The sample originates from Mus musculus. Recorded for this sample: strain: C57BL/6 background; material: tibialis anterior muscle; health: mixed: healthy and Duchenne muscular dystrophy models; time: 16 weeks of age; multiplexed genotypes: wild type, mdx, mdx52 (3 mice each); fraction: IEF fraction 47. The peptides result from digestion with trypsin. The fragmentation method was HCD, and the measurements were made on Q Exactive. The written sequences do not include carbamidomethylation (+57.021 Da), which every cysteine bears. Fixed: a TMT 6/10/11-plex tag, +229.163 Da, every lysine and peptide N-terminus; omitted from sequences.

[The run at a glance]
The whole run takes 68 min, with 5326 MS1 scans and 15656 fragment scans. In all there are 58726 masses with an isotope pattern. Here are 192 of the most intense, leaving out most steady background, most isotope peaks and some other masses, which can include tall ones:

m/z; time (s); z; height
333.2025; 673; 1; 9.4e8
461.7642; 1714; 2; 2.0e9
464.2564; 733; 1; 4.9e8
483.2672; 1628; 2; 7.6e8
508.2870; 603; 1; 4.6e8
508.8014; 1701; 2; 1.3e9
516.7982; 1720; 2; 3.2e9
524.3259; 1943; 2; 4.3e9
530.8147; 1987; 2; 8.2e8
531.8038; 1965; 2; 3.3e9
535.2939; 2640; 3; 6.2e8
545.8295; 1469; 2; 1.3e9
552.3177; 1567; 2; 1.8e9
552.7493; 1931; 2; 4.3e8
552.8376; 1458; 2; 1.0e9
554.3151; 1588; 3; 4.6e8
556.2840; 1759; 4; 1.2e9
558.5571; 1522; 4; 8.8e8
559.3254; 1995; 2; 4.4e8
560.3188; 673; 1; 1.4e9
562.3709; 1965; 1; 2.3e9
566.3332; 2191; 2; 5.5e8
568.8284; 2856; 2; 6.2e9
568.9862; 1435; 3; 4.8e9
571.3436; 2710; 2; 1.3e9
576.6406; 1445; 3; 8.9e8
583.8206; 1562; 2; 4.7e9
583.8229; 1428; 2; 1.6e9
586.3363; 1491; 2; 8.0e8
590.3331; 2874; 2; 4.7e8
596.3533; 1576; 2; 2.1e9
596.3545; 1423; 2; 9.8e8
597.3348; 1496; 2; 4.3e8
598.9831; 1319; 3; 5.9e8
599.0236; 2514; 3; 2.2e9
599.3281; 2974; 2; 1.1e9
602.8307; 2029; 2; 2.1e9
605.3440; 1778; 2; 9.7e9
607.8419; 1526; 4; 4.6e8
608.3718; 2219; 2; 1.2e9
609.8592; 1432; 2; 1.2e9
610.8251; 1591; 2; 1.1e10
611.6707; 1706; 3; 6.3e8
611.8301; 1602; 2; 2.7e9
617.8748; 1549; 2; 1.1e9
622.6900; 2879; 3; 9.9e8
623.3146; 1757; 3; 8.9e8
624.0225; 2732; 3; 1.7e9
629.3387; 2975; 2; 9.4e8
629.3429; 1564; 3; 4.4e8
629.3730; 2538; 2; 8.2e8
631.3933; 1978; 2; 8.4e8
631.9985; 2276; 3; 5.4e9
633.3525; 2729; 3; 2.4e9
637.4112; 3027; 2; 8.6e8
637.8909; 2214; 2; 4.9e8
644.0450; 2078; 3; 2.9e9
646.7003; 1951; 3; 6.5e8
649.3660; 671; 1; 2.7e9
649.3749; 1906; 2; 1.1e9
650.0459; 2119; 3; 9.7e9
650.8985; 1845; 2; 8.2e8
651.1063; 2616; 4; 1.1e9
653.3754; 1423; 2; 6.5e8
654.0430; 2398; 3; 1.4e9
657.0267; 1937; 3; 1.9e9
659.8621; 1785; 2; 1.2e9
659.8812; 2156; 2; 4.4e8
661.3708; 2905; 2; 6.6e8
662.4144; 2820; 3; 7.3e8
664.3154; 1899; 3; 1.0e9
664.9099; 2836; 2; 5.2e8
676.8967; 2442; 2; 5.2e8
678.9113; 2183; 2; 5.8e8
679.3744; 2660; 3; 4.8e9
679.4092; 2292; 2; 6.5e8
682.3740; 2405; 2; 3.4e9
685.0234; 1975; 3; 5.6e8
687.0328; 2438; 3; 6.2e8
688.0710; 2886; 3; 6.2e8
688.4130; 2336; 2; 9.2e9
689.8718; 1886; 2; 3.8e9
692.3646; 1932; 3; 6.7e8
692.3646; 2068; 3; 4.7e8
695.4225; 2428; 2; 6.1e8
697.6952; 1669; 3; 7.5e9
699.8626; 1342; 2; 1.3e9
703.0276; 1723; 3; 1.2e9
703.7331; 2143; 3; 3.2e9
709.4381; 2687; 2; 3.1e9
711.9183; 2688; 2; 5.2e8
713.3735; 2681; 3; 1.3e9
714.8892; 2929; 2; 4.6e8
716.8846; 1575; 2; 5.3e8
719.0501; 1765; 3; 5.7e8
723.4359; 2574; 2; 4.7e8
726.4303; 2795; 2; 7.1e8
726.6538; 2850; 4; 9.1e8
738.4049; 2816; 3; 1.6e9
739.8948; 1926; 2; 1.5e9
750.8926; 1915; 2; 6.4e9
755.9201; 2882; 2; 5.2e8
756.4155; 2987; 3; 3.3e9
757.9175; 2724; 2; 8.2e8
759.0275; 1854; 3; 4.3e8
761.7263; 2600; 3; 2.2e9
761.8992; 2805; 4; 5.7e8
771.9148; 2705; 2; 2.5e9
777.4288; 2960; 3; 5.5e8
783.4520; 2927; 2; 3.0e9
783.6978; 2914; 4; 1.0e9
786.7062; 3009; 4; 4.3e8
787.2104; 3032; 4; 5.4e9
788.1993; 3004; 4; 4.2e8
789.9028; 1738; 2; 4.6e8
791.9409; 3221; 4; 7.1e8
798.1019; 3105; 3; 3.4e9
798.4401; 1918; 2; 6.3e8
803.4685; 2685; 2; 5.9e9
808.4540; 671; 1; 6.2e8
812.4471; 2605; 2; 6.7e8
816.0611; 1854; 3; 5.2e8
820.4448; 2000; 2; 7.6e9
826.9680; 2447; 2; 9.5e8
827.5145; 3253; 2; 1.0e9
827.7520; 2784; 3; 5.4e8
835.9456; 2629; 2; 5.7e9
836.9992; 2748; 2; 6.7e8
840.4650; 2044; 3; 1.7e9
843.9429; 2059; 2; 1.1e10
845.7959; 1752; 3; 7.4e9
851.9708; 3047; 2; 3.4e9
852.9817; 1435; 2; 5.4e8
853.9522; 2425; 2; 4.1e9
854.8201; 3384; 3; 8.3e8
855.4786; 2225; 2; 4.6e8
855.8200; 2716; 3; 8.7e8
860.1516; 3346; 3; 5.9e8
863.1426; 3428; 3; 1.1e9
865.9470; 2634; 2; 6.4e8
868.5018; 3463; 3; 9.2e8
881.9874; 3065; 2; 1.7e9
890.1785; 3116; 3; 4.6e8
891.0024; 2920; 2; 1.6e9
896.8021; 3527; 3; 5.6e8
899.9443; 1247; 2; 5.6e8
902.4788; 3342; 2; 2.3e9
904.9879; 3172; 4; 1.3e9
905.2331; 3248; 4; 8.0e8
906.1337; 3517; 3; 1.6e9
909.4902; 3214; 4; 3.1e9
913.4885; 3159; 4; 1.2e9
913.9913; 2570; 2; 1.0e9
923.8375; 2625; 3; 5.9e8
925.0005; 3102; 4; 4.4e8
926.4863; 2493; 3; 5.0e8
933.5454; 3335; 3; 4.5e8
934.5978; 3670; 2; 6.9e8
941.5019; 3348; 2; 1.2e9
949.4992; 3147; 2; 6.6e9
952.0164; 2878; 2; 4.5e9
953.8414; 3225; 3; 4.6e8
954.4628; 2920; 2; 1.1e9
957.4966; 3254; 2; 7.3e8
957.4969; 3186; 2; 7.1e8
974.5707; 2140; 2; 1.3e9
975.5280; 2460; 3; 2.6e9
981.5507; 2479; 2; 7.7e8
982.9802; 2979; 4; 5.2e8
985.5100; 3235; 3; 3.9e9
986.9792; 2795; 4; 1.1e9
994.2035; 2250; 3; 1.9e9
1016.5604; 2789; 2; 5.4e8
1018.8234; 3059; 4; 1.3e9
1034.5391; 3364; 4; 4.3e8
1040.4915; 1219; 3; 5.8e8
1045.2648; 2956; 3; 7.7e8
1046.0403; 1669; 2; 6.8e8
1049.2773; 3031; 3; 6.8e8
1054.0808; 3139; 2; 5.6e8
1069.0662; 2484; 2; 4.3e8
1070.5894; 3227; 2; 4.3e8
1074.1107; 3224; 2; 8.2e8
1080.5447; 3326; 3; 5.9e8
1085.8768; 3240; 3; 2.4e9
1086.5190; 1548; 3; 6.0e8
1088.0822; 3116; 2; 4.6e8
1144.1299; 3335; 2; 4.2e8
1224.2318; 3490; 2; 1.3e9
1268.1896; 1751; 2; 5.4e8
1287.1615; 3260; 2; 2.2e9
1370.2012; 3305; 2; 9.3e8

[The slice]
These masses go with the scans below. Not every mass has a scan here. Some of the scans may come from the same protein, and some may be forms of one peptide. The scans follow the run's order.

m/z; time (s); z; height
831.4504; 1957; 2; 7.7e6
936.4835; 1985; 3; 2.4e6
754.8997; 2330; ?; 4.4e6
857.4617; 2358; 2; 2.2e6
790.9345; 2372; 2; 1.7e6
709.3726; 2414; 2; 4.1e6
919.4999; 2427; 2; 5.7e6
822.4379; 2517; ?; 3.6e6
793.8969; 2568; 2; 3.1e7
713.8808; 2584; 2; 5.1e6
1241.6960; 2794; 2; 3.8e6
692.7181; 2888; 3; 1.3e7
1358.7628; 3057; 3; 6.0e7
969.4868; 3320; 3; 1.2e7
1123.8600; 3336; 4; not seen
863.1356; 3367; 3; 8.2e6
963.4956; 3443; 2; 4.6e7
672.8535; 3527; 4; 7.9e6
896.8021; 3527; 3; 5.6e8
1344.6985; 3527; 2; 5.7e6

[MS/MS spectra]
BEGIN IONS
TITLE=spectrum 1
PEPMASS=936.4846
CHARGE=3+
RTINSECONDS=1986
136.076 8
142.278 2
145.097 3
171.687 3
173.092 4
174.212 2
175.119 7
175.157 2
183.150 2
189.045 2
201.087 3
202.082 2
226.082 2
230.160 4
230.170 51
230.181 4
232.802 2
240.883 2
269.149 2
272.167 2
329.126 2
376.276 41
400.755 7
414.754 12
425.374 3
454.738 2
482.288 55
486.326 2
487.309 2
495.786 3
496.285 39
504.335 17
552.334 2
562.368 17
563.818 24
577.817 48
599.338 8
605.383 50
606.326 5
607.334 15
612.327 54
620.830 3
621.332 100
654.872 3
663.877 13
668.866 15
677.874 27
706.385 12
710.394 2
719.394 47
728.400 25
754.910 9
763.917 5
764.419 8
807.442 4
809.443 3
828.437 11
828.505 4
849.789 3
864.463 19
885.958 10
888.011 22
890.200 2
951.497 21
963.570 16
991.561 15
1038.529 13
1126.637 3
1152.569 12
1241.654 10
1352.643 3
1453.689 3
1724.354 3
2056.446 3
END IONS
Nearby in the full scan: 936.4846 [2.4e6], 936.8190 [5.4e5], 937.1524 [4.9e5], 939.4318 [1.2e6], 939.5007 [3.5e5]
Assignments:
376.276  y1 +K
504.335  y2 +Q
605.383  y3 +T
807.442  y5 +SD
864.463  y6 +G
951.497  y7 +S
1038.529  y8 +S
1152.569  y9 +N
1352.643  y11 +AE
1453.689  y12 +T
828.505  b4
414.754  b4++
991.561  b5 +Y
496.285  b5++
577.817  b6++ +Y
1241.654  b7 +S
621.332  b7++
677.874  b8++ +L
728.400  b9++ +T
763.917  b10++ +A
828.437  b11++ +E
486.326  y2-H2O
487.309  y2-NH3
612.327  b7-H2O++
668.866  b8-H2O++
719.394  b9-H2O++
754.910  b10-H2O++
963.570  a5
145.097  internal TA-CO
173.092  internal TA
201.087  internal AE
202.082  internal NS
136.076  immonium Y
230.170  intact tag
764.419  b10++ 13C
Peptide: KD[Dehydrated]SGYYSLTAENSSGSDTQK (confidence 0.75); else KDS[Dehydrated]GYYSLTAENSSGSDTQK (confidence 0.15)
The site of the modification is ambiguous.
Source protein: Titin (Ttn, A2ASS6)

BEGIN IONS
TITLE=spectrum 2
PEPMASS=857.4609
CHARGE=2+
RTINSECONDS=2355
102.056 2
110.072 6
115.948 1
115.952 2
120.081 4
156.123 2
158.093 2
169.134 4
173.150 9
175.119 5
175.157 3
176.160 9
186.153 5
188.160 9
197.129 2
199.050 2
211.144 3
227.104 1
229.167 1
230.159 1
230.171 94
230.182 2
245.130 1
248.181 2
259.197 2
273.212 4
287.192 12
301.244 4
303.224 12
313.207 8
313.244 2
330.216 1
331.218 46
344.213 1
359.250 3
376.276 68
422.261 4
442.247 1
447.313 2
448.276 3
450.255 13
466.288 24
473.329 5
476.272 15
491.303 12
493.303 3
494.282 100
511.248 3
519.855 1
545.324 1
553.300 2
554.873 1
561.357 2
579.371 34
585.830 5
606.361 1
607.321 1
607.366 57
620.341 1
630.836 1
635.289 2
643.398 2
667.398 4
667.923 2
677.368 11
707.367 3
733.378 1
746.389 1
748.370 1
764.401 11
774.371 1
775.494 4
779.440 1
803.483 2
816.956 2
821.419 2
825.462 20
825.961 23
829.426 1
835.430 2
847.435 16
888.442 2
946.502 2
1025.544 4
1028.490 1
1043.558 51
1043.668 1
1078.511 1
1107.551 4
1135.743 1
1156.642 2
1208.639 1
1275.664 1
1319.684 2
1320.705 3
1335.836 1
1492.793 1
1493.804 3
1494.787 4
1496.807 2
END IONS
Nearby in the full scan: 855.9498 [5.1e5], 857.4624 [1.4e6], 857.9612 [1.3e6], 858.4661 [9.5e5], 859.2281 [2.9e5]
Assignments:
376.276  y1 +K
491.303  y2 +N[Deamidated]
620.341  y3 +E
677.368  y4 +G
764.401  y5 +S
1107.551  y8 +PVM[Oxidation]
331.218  b1 +T
494.282  b2 +Y
607.366  b3 +I
803.483  b5 +PV
359.250  y1-NH3
746.389  y5-H2O
847.435  y6-CH4SO
946.502  y7-CH4SO
1043.558  y8-CH4SO
1156.642  y9-CH4SO
476.272  b2-H2O
303.224  a1
466.288  a2
579.371  a3
775.494  a5
825.462  parent-CH4SO++
169.134  internal PV-CO
197.129  internal PV
211.144  internal IP
102.056  immonium E
230.171  intact tag
825.961  parent-CH4SO++ 13C
Peptide: TYIPVM[Oxidation]SGEN[Deamidated]K (confidence 0.99)
Source protein: Titin (Ttn, A2ASS6)

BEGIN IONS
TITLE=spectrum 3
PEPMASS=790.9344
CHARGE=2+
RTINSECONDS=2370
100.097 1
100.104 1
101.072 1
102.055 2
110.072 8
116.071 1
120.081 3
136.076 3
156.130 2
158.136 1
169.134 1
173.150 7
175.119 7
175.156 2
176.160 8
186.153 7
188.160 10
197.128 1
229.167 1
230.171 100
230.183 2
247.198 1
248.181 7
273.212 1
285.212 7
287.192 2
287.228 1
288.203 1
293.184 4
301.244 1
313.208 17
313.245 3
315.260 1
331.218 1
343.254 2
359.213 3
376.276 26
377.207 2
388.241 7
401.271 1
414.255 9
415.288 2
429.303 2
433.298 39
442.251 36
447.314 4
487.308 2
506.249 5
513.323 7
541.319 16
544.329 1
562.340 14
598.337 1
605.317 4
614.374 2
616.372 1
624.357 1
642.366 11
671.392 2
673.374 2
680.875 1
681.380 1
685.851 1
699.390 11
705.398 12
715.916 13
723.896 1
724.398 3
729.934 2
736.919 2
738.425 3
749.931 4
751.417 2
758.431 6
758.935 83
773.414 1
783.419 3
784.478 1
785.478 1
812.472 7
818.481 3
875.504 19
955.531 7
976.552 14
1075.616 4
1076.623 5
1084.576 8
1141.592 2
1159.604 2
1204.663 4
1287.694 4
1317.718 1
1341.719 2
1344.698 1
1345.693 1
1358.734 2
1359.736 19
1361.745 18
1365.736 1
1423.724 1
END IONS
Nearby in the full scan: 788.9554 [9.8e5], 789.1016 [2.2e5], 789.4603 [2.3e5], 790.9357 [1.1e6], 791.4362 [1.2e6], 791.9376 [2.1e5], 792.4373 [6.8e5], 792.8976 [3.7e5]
Assignments:
376.276  y1 +K
433.298  y2 +G
562.340  y3 +E
705.398  y4 +E[Methyl]
818.481  y5 +L
875.504  y6 +G
976.552  y7 +T
1075.616  y8 +V
1204.663  y9 +E
377.207  b1 +M[Oxidation]
506.249  b2 +E
605.317  b3 +V
415.288  y2-H2O
544.329  y3-H2O
442.251  b2-CH4SO
541.319  b3-CH4SO
642.366  b4-CH4SO
699.390  b5-CH4SO
812.472  b6-CH4SO
955.531  b7-CH4SO
1084.576  b8-CH4SO
1141.592  b9-CH4SO
758.935  parent-CH4SO++
102.055  immonium E
230.171  intact tag
Peptide: M[Oxidation]EVTGLE[Methyl]EGK (confidence 0.90)
Source protein: Titin (Ttn, A2ASS6)

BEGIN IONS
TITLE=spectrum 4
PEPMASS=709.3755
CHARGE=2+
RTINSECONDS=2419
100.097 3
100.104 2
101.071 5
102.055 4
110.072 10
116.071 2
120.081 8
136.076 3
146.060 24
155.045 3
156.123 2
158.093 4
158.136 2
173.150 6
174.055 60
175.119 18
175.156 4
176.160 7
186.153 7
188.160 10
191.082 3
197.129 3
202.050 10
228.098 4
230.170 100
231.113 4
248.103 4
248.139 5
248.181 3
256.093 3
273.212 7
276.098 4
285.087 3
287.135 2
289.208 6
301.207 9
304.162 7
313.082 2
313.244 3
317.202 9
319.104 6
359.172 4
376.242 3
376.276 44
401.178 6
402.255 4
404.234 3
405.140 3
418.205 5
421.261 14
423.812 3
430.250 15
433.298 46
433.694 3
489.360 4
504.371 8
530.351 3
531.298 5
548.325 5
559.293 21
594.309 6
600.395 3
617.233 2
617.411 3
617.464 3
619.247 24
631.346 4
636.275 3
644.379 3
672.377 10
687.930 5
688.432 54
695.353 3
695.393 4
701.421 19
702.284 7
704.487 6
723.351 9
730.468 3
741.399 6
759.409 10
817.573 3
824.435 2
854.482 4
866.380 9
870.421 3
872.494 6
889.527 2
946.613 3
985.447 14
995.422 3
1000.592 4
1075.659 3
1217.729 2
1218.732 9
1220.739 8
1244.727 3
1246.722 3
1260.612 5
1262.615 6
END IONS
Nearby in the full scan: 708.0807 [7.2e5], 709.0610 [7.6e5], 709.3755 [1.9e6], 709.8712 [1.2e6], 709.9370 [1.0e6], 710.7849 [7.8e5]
Assignments:
376.276  y1 +K
433.298  y2 +G
548.325  y3 +D
695.393  y4 +F
824.435  y5 +E
317.202  b1 +S
404.234  b2 +S
594.309  b3 +W[Trp->Kynurenin]
723.351  b4 +E
870.421  b5 +F
985.447  b6 +D
531.298  y3-NH3
289.208  a1
376.242  a2
695.353  a4
102.055  immonium E
120.081  immonium F
230.170  intact tag
Peptide: SSW[Trp->Kynurenin]EFDGK (confidence 0.90)
Source protein: Titin (Ttn, A2ASS6)

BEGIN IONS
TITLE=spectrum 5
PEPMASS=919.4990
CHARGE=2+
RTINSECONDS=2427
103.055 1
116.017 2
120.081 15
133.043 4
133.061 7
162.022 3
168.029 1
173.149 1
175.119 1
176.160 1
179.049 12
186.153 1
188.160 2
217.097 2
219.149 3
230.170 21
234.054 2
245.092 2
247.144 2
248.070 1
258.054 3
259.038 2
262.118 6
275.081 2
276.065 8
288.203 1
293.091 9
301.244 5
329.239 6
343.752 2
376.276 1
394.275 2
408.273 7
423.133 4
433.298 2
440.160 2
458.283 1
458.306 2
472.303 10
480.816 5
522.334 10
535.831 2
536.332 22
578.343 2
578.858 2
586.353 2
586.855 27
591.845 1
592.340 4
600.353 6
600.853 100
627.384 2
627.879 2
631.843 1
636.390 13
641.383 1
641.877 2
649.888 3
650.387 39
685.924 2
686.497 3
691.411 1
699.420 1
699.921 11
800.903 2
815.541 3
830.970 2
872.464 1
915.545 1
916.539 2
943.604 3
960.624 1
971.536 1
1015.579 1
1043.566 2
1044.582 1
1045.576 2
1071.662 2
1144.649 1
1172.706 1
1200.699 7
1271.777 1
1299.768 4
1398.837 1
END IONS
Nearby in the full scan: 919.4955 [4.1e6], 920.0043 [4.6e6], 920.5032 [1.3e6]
Assignments:
179.049  y1 +C
293.091  y2 +N
440.160  y3 +F
329.239  b1 +V
686.497  b2 +K
815.541  b3 +E
943.604  b4 +Q
1071.662  b5 +Q
536.332  b5++
1200.699  b6 +E
600.853  b6++
1299.768  b7 +V
650.387  b7++
1398.837  b8 +V
699.921  b8++
275.081  y2-H2O
276.065  y2-NH3
423.133  y3-NH3
591.845  b6-H2O++
592.340  b6-NH3++
641.383  b7-H2O++
641.877  b7-NH3++
691.411  b8-NH3++
301.244  a1
1172.706  a6
1271.777  a7
219.149  internal VF-CO
247.144  internal VF
262.118  internal FN
120.081  immonium F
133.043  immonium C(cam)
230.170  intact tag
Peptide: VKEQQEVVFNC (confidence 0.99)
Source protein: Titin (Ttn, A2ASS6)

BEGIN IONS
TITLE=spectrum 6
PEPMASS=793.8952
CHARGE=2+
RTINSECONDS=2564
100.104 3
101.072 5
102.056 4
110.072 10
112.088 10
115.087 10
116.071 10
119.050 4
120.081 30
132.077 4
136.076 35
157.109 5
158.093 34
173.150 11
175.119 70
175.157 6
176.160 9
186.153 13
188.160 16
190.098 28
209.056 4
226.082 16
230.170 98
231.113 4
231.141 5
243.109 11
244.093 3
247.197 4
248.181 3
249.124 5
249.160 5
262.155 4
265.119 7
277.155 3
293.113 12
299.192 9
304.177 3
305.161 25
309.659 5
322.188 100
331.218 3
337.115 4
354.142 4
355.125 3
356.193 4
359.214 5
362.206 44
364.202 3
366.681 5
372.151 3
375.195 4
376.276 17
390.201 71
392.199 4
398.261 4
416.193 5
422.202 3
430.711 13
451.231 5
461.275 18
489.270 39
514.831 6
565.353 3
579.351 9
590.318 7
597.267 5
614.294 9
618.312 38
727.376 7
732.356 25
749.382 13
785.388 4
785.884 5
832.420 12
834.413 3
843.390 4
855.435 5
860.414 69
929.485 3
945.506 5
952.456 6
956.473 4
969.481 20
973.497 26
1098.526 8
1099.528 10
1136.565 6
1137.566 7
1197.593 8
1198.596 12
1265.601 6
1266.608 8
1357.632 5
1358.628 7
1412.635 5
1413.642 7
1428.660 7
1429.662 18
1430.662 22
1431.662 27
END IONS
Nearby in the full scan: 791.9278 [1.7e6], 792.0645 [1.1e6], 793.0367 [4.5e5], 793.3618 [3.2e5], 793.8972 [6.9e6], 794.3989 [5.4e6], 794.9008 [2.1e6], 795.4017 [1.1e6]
Assignments:
175.119  y1 +R
322.188  y2 +F
451.231  y3 +E
614.294  y4 +Y
727.376  y5 +I
855.435  y6 +Q
969.481  y7 +N
1098.526  y8 +E
1197.593  y9 +V
390.201  b1 +C
489.270  b2 +V
618.312  b3 +E
732.356  b4 +N
860.414  b5 +Q
973.497  b6 +I
1136.565  b7 +Y
1265.601  b8 +E
157.109  y1-H2O
158.093  y1-NH3
304.177  y2-H2O
305.161  y2-NH3
597.267  y4-NH3
952.456  y7-NH3
843.390  b5-NH3
956.473  b6-NH3
362.206  a1
461.275  a2
590.318  a3
832.420  a5
945.506  a6
785.388  parent-NH3++
226.082  internal EN-H2O
243.109  internal NQ
244.093  internal EN
249.160  internal IY-CO
265.119  internal YE-CO
277.155  internal IY
293.113  internal YE
354.142  internal ENQ-H2O
356.193  internal NQI
372.151  internal ENQ
101.072  immonium Q
102.056  immonium E
112.088  immonium R-NH3
120.081  immonium F
136.076  immonium Y
230.170  intact tag
785.884  parent-NH3++ 13C
1099.528  y8 13C
1137.566  b7 13C
1266.608  b8 13C
Peptide: CVENQIYEFR (confidence 0.99)
Source protein: Titin (Ttn, A2ASS6)

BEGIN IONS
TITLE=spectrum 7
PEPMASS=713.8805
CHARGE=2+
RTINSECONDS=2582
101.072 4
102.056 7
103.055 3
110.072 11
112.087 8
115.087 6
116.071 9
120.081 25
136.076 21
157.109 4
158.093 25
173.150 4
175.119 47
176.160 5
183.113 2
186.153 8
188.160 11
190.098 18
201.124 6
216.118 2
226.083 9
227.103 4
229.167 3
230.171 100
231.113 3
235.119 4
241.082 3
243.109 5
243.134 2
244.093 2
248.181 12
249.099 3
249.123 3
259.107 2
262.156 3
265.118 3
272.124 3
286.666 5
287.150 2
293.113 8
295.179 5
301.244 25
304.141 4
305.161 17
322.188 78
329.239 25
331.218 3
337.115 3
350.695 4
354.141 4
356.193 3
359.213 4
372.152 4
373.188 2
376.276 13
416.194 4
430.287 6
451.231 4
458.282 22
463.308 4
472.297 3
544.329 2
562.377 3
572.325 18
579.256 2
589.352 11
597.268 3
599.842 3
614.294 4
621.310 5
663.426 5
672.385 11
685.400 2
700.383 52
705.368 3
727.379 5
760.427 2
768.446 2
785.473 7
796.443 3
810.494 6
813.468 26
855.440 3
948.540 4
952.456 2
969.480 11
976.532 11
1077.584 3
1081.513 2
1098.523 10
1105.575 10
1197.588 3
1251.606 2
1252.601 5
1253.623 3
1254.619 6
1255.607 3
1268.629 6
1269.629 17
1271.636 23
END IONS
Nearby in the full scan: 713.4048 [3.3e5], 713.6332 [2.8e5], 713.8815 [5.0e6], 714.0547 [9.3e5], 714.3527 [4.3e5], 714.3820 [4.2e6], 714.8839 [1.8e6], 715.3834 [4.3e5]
Relative to scan 6, the neutral mass is about 160.03 Da lighter. The peaks in common include that scan's y1, y2, y3, y4, y5, y6, y7 and y8. Shifted by that mass: that scan's b2 to 329.239 (b1 here), b3 to 458.282 (b2 here), b4 to 572.325 (b3 here), b5 to 700.383 (b4 here), b6 to 813.468 (b5 here).
Assignments:
175.119  y1 +R
322.188  y2 +F
451.231  y3 +E
614.294  y4 +Y
727.379  y5 +I
855.440  y6 +Q
969.480  y7 +N
1098.523  y8 +E
329.239  b1 +V
458.282  b2 +E
572.325  b3 +N
700.383  b4 +Q
813.468  b5 +I
976.532  b6 +Y
1105.575  b7 +E
157.109  y1-H2O
158.093  y1-NH3
305.161  y2-NH3
597.268  y4-NH3
952.456  y7-NH3
796.443  b5-NH3
301.244  a1
430.287  a2
544.329  a3
672.385  a4
785.473  a5
948.540  a6
1077.584  a7
705.368  parent-NH3++
226.083  internal EN-H2O
243.109  internal NQ
244.093  internal EN
265.118  internal YE-CO
293.113  internal YE
354.141  internal ENQ-H2O
356.193  internal NQI
372.152  internal ENQ
101.072  immonium Q
102.056  immonium E
112.087  immonium R-NH3
120.081  immonium F
136.076  immonium Y
230.171  intact tag
Peptide: VENQIYEFR (confidence 0.99)
Source protein: Titin (Ttn, A2ASS6)

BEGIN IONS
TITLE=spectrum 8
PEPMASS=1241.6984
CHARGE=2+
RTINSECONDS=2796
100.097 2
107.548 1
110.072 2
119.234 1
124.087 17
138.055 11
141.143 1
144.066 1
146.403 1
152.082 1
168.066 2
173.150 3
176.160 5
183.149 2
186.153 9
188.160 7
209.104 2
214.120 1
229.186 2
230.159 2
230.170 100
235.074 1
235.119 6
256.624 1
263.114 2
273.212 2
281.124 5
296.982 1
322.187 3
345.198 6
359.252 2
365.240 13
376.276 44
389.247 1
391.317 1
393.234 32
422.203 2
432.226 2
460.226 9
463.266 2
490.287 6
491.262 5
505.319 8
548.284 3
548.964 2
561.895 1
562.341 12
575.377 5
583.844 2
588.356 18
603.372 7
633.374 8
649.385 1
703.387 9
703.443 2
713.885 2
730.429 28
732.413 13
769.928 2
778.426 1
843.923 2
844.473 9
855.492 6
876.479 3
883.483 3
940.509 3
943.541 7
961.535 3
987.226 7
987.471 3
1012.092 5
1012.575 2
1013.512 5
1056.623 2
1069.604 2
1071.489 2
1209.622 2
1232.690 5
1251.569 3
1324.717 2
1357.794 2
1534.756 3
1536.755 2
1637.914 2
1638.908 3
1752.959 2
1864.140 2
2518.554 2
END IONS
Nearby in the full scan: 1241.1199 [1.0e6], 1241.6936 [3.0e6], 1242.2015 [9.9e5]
Assignments:
376.276  y1 +K
505.319  y2 +E
562.341  y3 +G
633.374  y4 +A
730.429  y5 +P
844.473  y6 +N
943.541  y7 +V
1056.623  y8 +L
1357.794  y11 +SLT
345.198  b1 +D
460.226  b2 +D
961.535  b5 +SGK
1324.717  b8 +YSL
769.928  b10++ +TL
1637.914  b11 +V
876.479  b12++ +N
359.252  y1-NH3
432.226  a2
1232.690  parent-NH3++
230.170  intact tag
1638.908  b11 13C
Peptide: DDSGKYSLTLVNPAGEK at M+1 (confidence 0.99)
Source protein: Titin (Ttn, A2ASS6)

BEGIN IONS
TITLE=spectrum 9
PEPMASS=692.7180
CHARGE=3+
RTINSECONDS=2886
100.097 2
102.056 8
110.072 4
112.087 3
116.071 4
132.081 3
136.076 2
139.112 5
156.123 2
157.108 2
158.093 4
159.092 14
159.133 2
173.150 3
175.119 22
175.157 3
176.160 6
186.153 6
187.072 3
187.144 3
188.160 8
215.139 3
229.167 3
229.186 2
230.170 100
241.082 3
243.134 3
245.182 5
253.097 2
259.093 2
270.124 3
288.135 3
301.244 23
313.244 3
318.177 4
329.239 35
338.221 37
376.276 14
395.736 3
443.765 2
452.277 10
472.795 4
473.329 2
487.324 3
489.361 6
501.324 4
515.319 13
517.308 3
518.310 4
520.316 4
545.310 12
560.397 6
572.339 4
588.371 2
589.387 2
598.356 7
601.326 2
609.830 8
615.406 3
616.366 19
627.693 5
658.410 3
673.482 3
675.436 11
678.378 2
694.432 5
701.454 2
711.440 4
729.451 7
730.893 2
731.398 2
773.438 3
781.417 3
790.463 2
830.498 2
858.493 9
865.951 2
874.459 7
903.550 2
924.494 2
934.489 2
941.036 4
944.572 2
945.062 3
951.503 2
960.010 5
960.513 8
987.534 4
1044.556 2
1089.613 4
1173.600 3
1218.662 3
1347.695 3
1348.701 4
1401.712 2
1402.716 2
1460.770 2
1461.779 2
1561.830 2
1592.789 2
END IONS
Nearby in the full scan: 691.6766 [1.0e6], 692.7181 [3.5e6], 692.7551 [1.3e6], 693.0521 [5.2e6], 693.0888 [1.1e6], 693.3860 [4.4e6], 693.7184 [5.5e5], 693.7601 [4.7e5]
Assignments:
175.119  y1 +R
318.177  y2 +E[Methyl]
675.436  y3 +K
338.221  y3++
790.463  y4 +D
395.736  y4++
903.550  y5 +L
452.277  y5++
1089.613  y7 +GE
545.310  y7++
1218.662  y8 +E
609.830  y8++
1347.695  y9 +E
1460.770  y10 +I
730.893  y10++
1561.830  y11 +T
781.417  y11++
874.459  y12++ +W
329.239  b1 +V
515.319  b2 +W
616.366  b3 +T
729.451  b4 +I
858.493  b5 +E
987.534  b6 +E
1044.556  b7 +G
1173.600  b8 +E
1401.712  b10 +LD
157.108  y1-H2O
158.093  y1-NH3
658.410  y3-NH3
773.438  y4-NH3
443.765  y5-NH3++
865.951  y12-NH3++
598.356  b3-H2O
711.440  b4-H2O
301.244  a1
487.324  a2
588.371  a3
701.454  a4
830.498  a5
187.072  internal EG
187.144  internal TI-CO
215.139  internal TI
241.082  internal EE-H2O
243.134  internal IE
259.093  internal EE
270.124  internal WT-H2O
288.135  internal WT
473.329  internal KE[Methyl]-CO
501.324  internal KE[Methyl]
102.056  immonium E
112.087  immonium R-NH3
159.092  immonium W
230.170  intact tag
731.398  y10++ 13C
1348.701  y9 13C
1402.716  b10 13C
1461.779  y10 13C
Peptide: VWTIEEGELDKE[Methyl]R (confidence 0.90)
Source protein: Titin (Ttn, A2ASS6)

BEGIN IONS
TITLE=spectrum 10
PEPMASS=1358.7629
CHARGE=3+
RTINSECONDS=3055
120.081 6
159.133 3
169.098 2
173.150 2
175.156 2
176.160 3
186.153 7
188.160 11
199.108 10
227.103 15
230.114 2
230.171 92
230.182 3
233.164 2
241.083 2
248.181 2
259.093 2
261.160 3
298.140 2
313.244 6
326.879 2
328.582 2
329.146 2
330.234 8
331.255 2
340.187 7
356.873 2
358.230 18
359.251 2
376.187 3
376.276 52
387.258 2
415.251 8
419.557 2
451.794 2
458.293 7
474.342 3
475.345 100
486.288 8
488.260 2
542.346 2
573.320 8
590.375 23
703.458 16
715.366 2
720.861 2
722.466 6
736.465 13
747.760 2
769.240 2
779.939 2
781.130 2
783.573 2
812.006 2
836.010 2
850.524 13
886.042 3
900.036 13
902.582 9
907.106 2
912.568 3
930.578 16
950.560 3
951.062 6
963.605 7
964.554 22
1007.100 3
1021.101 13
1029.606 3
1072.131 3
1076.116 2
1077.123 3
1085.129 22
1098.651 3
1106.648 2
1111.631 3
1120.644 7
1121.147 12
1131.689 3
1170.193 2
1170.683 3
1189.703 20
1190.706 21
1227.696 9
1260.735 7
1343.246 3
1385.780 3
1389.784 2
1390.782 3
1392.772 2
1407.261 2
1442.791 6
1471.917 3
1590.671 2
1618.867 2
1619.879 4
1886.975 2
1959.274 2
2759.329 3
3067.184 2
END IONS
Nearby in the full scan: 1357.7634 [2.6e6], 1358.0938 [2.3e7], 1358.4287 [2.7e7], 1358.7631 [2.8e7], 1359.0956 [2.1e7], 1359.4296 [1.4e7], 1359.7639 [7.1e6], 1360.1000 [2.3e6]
Assignments:
376.276  y1 +K
475.345  y2 +V
590.375  y3 +D
703.458  y4 +L
850.524  y5 +F
963.605  y6 +I
1189.703  y8 +PE
1260.735  y9 +A
1389.784  y10 +E
1619.879  y12 +TQ[Deamidated]
358.230  b1 +Q
415.251  b2 +G
486.288  b3 +A
573.320  b4 +S
930.578  b5 +K
1471.917  b8 +PSK
736.465  b8++
900.036  b11++ +PTE
964.554  b12++ +E
1021.101  b13++ +I
1085.129  b14++ +Q
1120.644  b15++ +A
1227.696  b17++ +VD
1407.261  b20++ +TQ[Deamidated]E
1442.791  b21++ +A
359.251  y1-NH3
912.568  b5-H2O
1076.116  b14-H2O++
330.234  a1
387.258  a2
458.293  a3
902.582  a5
169.098  internal AP
199.108  internal PT
227.103  internal PE
233.164  internal IF-CO
241.083  internal EE-H2O
259.093  internal EE
261.160  internal IF
298.140  internal EAP
340.187  internal PEI
376.187  internal FLD
542.346  internal SKP
715.366  internal PEIFLD
120.081  immonium F
230.171  intact tag
1121.147  b15++ 13C
1190.706  y8 13C
1390.782  y10 13C
Peptide: QGASKPSKPTEEIQAVDTQ[Deamidated]EAPEIFLDVK at M+1 (confidence 0.50); else QGASKPSKPTEEIQAVDTQEAPEIFLDVK at M+2 (confidence 0.35)
Deamidation and a 13C precursor both add about 1 Da.
Source protein: Titin (Ttn, A2ASS6)

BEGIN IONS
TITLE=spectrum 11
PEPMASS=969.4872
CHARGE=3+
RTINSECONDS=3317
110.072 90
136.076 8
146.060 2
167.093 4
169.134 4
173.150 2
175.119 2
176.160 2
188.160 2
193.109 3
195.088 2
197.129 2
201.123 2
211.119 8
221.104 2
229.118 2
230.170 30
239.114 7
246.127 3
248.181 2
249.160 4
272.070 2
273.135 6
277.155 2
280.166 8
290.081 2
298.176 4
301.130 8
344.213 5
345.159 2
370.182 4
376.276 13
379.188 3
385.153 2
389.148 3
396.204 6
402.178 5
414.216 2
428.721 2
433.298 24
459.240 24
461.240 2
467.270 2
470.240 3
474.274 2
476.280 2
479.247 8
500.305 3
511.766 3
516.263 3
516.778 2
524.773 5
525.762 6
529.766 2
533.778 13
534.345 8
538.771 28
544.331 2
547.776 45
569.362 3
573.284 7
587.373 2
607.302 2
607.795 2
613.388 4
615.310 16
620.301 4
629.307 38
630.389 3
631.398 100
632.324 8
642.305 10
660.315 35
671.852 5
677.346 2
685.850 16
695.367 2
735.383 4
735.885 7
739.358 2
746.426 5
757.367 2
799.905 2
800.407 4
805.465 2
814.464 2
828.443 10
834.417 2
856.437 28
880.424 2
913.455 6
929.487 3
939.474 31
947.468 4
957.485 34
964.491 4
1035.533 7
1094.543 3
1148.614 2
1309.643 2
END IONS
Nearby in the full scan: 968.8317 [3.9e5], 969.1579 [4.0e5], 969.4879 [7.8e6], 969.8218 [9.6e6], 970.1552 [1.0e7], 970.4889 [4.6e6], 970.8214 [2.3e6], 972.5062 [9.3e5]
Assignments:
376.276  y1 +K
433.298  y2 +G
534.345  y3 +T
631.398  y4 +P
746.426  y5 +D
964.491  y6 +W[Dioxidation]
1035.533  y7 +A
1148.614  y8 +L
344.213  b1 +N
459.240  b2 +D
516.263  b3 +G
573.284  b4 +G
660.315  b5 +S
757.367  b6 +P
856.437  b7 +V
957.485  b8 +T
1094.543  b9 +H
547.776  b9++
629.307  b10++ +Y
685.850  b11++ +I
735.383  b12++ +V
799.905  b13++ +E
613.388  y4-H2O
947.468  y6-NH3
642.305  b5-H2O
739.358  b6-H2O
939.474  b8-H2O
538.771  b9-H2O++
620.301  b10-H2O++
632.324  a5
828.443  a7
929.487  a8
169.134  internal PV-CO
197.129  internal PV
201.123  internal VT
211.119  internal TH-CO
221.104  internal TH-H2O
229.118  internal VE
239.114  internal TH
249.160  internal YI-CO
272.070  internal EC-H2O
273.135  internal HY-CO
277.155  internal YI
280.166  internal PVT-H2O
290.081  internal EC
298.176  internal PVT
301.130  internal HY
345.159  internal CLA
389.148  internal VEC
402.178  internal THY
414.216  internal HYI
110.072  immonium H
136.076  immonium Y
230.170  intact tag
735.885  b12++ 13C
800.407  b13++ 13C
Peptide: NDGGSPVTHYIVECLAW[Dioxidation]DPTGK (confidence 0.90)
Source protein: Titin (Ttn, A2ASS6)

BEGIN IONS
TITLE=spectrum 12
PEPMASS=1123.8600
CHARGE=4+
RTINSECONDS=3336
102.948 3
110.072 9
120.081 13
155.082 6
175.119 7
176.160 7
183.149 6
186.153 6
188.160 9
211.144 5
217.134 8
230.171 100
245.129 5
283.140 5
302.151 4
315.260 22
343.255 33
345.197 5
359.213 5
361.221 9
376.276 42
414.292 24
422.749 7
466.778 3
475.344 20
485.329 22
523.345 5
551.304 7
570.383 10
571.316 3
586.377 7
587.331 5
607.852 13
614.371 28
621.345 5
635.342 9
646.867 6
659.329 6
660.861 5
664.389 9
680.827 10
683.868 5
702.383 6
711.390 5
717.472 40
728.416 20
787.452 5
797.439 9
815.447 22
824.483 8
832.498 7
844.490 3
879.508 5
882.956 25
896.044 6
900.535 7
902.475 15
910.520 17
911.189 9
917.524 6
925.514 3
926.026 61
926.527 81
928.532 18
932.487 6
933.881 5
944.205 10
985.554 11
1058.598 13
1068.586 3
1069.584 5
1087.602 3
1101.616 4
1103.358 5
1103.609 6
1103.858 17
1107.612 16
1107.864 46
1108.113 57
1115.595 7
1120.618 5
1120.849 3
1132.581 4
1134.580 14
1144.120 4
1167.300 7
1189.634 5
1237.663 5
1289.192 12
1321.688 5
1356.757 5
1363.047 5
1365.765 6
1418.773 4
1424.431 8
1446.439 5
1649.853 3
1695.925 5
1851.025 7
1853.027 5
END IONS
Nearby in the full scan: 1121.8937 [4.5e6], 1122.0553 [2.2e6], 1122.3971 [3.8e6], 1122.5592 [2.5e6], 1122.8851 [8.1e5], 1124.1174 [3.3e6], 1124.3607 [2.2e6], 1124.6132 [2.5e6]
Assignments:
376.276  y1 +K
475.344  y2 +V
717.472  y4 +LE
832.498  y5 +D
1058.598  y7 +PE
607.852  y8++ +R
926.026  y14++
1365.765  y22++
1069.584  y26+++
343.255  b1 +I
414.292  b2 +A
485.329  b3 +A
614.371  b4 +E
728.416  b5 +N
815.447  b6 +S
928.532  b7 +I
985.554  b8 +G
1132.581  b9 +M[Oxidation]
1321.688  b23++
586.377  y3-H2O
1356.757  y22-H2O++
711.390  b5-NH3
797.439  b6-H2O
910.520  b7-H2O
1068.586  b9-CH4SO
315.260  a1
787.452  a6
900.535  a7
1107.864  parent-CH4SO++++
302.151  internal GPF
120.081  immonium F
230.171  intact tag
926.527  y14++ 13C
1108.113  parent-CH4SO++++ 13C
Peptide: IAAENSIGM[Oxidation]GPFVETPN[Deamidated]ALVIRDPITVPERPEDLEVK (confidence 0.75)
Source protein: Titin (Ttn, A2ASS6), if the peptide is right

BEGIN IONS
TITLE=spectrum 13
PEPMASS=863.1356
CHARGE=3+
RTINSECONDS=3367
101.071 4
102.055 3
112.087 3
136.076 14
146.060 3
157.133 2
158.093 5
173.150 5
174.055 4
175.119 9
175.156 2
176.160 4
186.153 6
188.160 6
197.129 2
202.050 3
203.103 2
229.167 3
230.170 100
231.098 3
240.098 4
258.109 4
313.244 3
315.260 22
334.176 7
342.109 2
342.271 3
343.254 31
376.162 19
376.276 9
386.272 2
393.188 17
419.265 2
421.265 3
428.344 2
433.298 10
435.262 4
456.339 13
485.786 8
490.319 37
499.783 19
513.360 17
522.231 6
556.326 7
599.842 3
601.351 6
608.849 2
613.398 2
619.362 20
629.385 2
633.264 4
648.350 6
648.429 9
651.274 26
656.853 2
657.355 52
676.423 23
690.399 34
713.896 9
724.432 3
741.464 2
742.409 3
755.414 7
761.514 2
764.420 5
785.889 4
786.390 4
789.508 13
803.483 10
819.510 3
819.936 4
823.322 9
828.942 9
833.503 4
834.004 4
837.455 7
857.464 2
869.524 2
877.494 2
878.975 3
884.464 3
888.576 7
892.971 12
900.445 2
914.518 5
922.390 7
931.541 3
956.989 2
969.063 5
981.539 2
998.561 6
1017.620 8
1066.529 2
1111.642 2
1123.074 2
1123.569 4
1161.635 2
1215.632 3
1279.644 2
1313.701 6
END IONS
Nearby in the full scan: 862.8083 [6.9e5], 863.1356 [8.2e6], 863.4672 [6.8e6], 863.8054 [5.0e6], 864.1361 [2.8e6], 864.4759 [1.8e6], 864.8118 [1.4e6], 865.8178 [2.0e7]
Assignments:
175.119  y1 +R
393.188  y2 +W[Dioxidation]
522.231  y3 +E
651.274  y4 +E
823.322  y6 +GD
922.390  y7 +V
1279.644  y8 +K
785.889  y10++ +YQ
1066.529  y15++
1123.074  y16++ +L
343.254  b1 +I
456.339  b2 +L
513.360  b3 +G
676.423  b4 +Y
789.508  b5 +I
888.576  b6 +V
1017.620  b7 +E
833.503  b10++ +YQK
969.063  b13++ +VGD
158.093  y1-NH3
376.162  y2-NH3
633.264  y4-H2O
315.260  a1
428.344  a2
648.429  a4
761.514  a5
857.464  parent-NH3+++
334.176  internal LGY
629.385  internal KVGD
101.071  immonium Q
102.055  immonium E
112.087  immonium R-NH3
136.076  immonium Y
230.170  intact tag
786.390  y10++ 13C
834.004  b10++ 13C
1123.569  y16++ 13C
Peptide: ILGYIVEYQKVGDEEW[Dioxidation]R (confidence 0.90)
Source protein: Titin (Ttn, A2ASS6)

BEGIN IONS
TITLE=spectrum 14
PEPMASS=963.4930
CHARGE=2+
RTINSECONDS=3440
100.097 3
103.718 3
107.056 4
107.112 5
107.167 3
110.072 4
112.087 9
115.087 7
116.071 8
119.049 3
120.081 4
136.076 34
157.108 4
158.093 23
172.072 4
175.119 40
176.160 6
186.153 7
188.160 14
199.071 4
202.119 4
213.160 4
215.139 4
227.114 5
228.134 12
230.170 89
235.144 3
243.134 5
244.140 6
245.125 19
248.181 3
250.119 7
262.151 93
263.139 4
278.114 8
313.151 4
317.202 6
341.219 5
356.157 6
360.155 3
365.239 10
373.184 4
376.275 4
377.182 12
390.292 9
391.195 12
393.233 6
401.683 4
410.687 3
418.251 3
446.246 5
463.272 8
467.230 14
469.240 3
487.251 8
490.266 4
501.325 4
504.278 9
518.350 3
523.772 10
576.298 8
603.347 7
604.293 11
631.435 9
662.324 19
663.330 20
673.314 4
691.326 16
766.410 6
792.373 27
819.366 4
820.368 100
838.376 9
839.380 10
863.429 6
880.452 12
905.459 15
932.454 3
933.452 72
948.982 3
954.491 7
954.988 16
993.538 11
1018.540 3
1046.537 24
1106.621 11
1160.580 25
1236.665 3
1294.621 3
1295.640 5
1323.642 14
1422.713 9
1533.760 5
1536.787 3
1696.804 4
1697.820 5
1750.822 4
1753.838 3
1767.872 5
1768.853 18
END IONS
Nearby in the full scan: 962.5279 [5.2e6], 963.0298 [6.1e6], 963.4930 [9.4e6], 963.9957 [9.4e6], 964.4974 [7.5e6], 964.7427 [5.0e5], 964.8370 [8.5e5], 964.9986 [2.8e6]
Assignments:
175.119  y1 +R
262.151  y2 +S
391.195  y3 +E
504.278  y4 +L
603.347  y5 +V
766.410  y6 +Y
880.452  y7 +N
993.538  y8 +I
1106.621  y9 +I
1533.760  y14
393.233  b1 +Y
604.293  b4 +D[Dehydrated]GG
691.326  b5 +S
820.368  b6 +E
933.452  b7 +I
1046.537  b8 +I
1160.580  b9 +N
1323.642  b10 +Y
1422.713  b11 +V
157.108  y1-H2O
158.093  y1-NH3
244.140  y2-H2O
245.125  y2-NH3
373.184  y3-H2O
487.251  y4-NH3
863.429  y7-NH3
673.314  b5-H2O
365.239  a1
576.298  a4
663.330  a5
792.373  a6
905.459  a7
1018.540  a8
1295.640  a10
954.491  parent-H2O++
954.988  parent-NH3++
213.160  internal VL
215.139  internal EI-CO
228.134  internal IN
235.144  internal YV-CO
243.134  internal EI
250.119  internal NY-CO
263.139  internal YV
278.114  internal NY
341.219  internal IIN
377.182  internal NYV
490.266  internal INYV
112.087  immonium R-NH3
136.076  immonium Y
230.170  intact tag
Peptide: YD[Dehydrated]GGSEIINYVLESR (confidence 0.85)
Source protein: Titin (Ttn, A2ASS6)

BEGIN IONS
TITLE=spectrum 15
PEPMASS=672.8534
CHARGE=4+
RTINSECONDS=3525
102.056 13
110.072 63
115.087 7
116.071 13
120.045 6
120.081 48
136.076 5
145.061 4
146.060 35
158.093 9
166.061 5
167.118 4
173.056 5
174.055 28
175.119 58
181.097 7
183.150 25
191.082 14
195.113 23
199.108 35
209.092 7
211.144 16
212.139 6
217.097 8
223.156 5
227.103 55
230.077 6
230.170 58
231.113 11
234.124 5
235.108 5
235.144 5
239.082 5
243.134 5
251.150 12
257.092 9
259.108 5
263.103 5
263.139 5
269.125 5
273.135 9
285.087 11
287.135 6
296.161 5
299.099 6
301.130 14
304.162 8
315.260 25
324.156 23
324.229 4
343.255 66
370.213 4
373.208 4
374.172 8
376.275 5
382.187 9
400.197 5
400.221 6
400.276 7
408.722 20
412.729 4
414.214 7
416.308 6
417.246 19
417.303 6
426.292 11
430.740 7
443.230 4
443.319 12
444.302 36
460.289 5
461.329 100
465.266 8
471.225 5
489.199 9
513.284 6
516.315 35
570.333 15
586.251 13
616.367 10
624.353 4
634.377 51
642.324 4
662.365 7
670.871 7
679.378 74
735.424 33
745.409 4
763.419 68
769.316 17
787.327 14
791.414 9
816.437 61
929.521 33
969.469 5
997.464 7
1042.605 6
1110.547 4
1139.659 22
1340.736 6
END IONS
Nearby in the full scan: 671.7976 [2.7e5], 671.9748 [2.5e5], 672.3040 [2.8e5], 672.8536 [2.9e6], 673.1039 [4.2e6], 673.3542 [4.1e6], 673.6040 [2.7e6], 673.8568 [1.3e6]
Assignments:
175.119  y1 +R
304.162  y2 +E
417.246  y3 +L
516.315  y4 +V
679.378  y5 +Y
816.437  y6 +H
408.722  y6++
929.521  y7 +L
465.266  y7++
1042.605  y8 +I
1139.659  y9 +P
570.333  y9++
1340.736  y12 +GGS
670.871  y12++
343.255  b1 +L
444.302  b2 +T
634.377  b3 +W[Trp->Kynurenin]
763.419  b4 +E
158.093  y1-NH3
287.135  y2-NH3
400.221  y3-NH3
426.292  b2-H2O
616.367  b3-H2O
745.409  b4-H2O
315.260  a1
416.308  a2
735.424  a4
145.061  internal GS
167.118  internal PP-CO
173.056  internal DG
183.150  internal PI-CO
195.113  internal PP
199.108  internal EP-CO
209.092  internal EP-H2O
211.144  internal PI
223.156  internal LH-CO
227.103  internal EP
230.077  internal DGG
235.108  internal FD-CO
235.144  internal YV-CO
243.134  internal LE
251.150  internal LH
263.103  internal FD
263.139  internal YV
273.135  internal HY-CO
301.130  internal HY
324.156  internal EPP
324.229  internal PIL
374.172  internal PEF
400.197  internal HYV
414.214  internal LHY
471.225  internal PPEF
489.199  internal PEFD
513.284  internal LHYV
586.251  internal PPEFD
624.353  internal PILHY
102.056  immonium E
110.072  immonium H
120.081  immonium F
136.076  immonium Y
230.170  intact tag
Peptide: LTW[Trp->Kynurenin]EPPEFDGGSPILHYVLER (confidence 0.90)
Source protein: Titin (Ttn, A2ASS6)

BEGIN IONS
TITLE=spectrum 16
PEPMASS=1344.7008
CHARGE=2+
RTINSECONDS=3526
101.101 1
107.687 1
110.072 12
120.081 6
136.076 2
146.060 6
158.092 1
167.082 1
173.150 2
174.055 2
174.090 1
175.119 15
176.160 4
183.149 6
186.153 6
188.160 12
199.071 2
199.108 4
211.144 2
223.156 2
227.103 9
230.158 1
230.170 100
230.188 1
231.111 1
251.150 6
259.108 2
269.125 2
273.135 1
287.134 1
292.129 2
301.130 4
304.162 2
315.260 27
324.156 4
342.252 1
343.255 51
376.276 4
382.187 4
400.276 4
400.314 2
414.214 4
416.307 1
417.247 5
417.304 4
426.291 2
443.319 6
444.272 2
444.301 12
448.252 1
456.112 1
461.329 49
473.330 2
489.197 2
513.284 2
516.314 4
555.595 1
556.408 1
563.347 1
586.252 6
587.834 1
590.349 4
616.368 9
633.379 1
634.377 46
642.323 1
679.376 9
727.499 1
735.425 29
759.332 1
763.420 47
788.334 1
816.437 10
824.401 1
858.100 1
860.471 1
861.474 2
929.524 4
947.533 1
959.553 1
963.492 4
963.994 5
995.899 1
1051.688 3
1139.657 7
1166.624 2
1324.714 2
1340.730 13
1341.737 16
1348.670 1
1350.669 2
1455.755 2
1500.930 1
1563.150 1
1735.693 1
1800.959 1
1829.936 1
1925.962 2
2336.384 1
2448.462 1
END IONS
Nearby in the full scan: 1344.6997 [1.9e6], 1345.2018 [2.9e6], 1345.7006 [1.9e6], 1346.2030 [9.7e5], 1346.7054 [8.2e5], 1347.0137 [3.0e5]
Same neutral mass as scan 15, at another charge and at about the same time. Recurring here: that scan's y2, y3, y4, y5, y6, y7, y9 and y12.
Assignments:
175.119  y1 +R
304.162  y2 +E
417.247  y3 +L
516.314  y4 +V
679.376  y5 +Y
816.437  y6 +H
929.524  y7 +L
1139.657  y9 +PI
1340.730  y12 +GGS
1455.755  y13 +D
1925.962  y17
963.492  y17++
343.255  b1 +L
444.301  b2 +T
634.377  b3 +W[Trp->Kynurenin]
763.420  b4 +E
860.471  b5 +P
1348.670  b9
158.092  y1-NH3
287.134  y2-NH3
426.291  b2-H2O
616.368  b3-H2O
315.260  a1
416.307  a2
735.425  a4
183.149  internal PI-CO
199.108  internal EP-CO
211.144  internal PI
223.156  internal LH-CO
227.103  internal EP
251.150  internal LH
273.135  internal HY-CO
292.129  internal TW[Trp->Kynurenin]
301.130  internal HY
324.156  internal EPP
414.214  internal LHY
489.197  internal PEFD
513.284  internal LHYV
586.252  internal PPEFD
110.072  immonium H
120.081  immonium F
136.076  immonium Y
230.170  intact tag
963.994  y17++ 13C
1341.737  y12 13C
Peptide: LTW[Trp->Kynurenin]EPPEFDGGSPILHYVLER (confidence 0.90)
Source protein: Titin (Ttn, A2ASS6)

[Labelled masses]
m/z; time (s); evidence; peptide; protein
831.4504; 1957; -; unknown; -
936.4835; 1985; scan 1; KD[Dehydrated]SGYYSLTAENSSGSDTQK (site uncertain); Ttn
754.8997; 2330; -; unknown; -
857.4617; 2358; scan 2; TYIPVM[Oxidation]SGEN[Deamidated]K; Ttn
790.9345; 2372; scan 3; M[Oxidation]EVTGLE[Methyl]EGK; Ttn
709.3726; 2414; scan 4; SSW[Trp->Kynurenin]EFDGK; Ttn
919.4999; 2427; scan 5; VKEQQEVVFNC; Ttn
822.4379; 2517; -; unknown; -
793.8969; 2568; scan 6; CVENQIYEFR; Ttn
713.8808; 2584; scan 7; VENQIYEFR; Ttn
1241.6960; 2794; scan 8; DDSGKYSLTLVNPAGEK at M+1; Ttn
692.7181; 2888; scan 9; VWTIEEGELDKE[Methyl]R; Ttn
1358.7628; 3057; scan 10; QGASKPSKPTEEIQAVDTQ[Deamidated]EAPEIFLDVK at M+1 (uncertain); Ttn
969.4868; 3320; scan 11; NDGGSPVTHYIVECLAW[Dioxidation]DPTGK; Ttn
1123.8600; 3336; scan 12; IAAENSIGM[Oxidation]GPFVETPN[Deamidated]ALVIRDPITVPERPEDLEVK (uncertain); Ttn, if the peptide is right
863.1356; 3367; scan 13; ILGYIVEYQKVGDEEW[Dioxidation]R; Ttn
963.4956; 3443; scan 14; YD[Dehydrated]GGSEIINYVLESR; Ttn
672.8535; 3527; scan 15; LTW[Trp->Kynurenin]EPPEFDGGSPILHYVLER; Ttn
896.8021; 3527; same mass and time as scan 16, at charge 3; LTW[Trp->Kynurenin]EPPEFDGGSPILHYVLER; Ttn
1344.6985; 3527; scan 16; LTW[Trp->Kynurenin]EPPEFDGGSPILHYVLER; Ttn

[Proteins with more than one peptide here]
- Scans 1, 2, 3, 4, 5, 6, 7, 8, 9, 10, 11, 13, 14, 15 and 16: 14 peptides of Titin (Ttn, A2ASS6). These scans cover residues 14440-14450, 15435-15444, 15456-15484, 16287-16307, 16314-16324, 16926-16938, 17631-17638, 17826-17847, 18531-18545, 18933-18949, 19954-19963, 20460-20476 and 20753-20772 of its 35213 residues. Scan 12 may belong here too.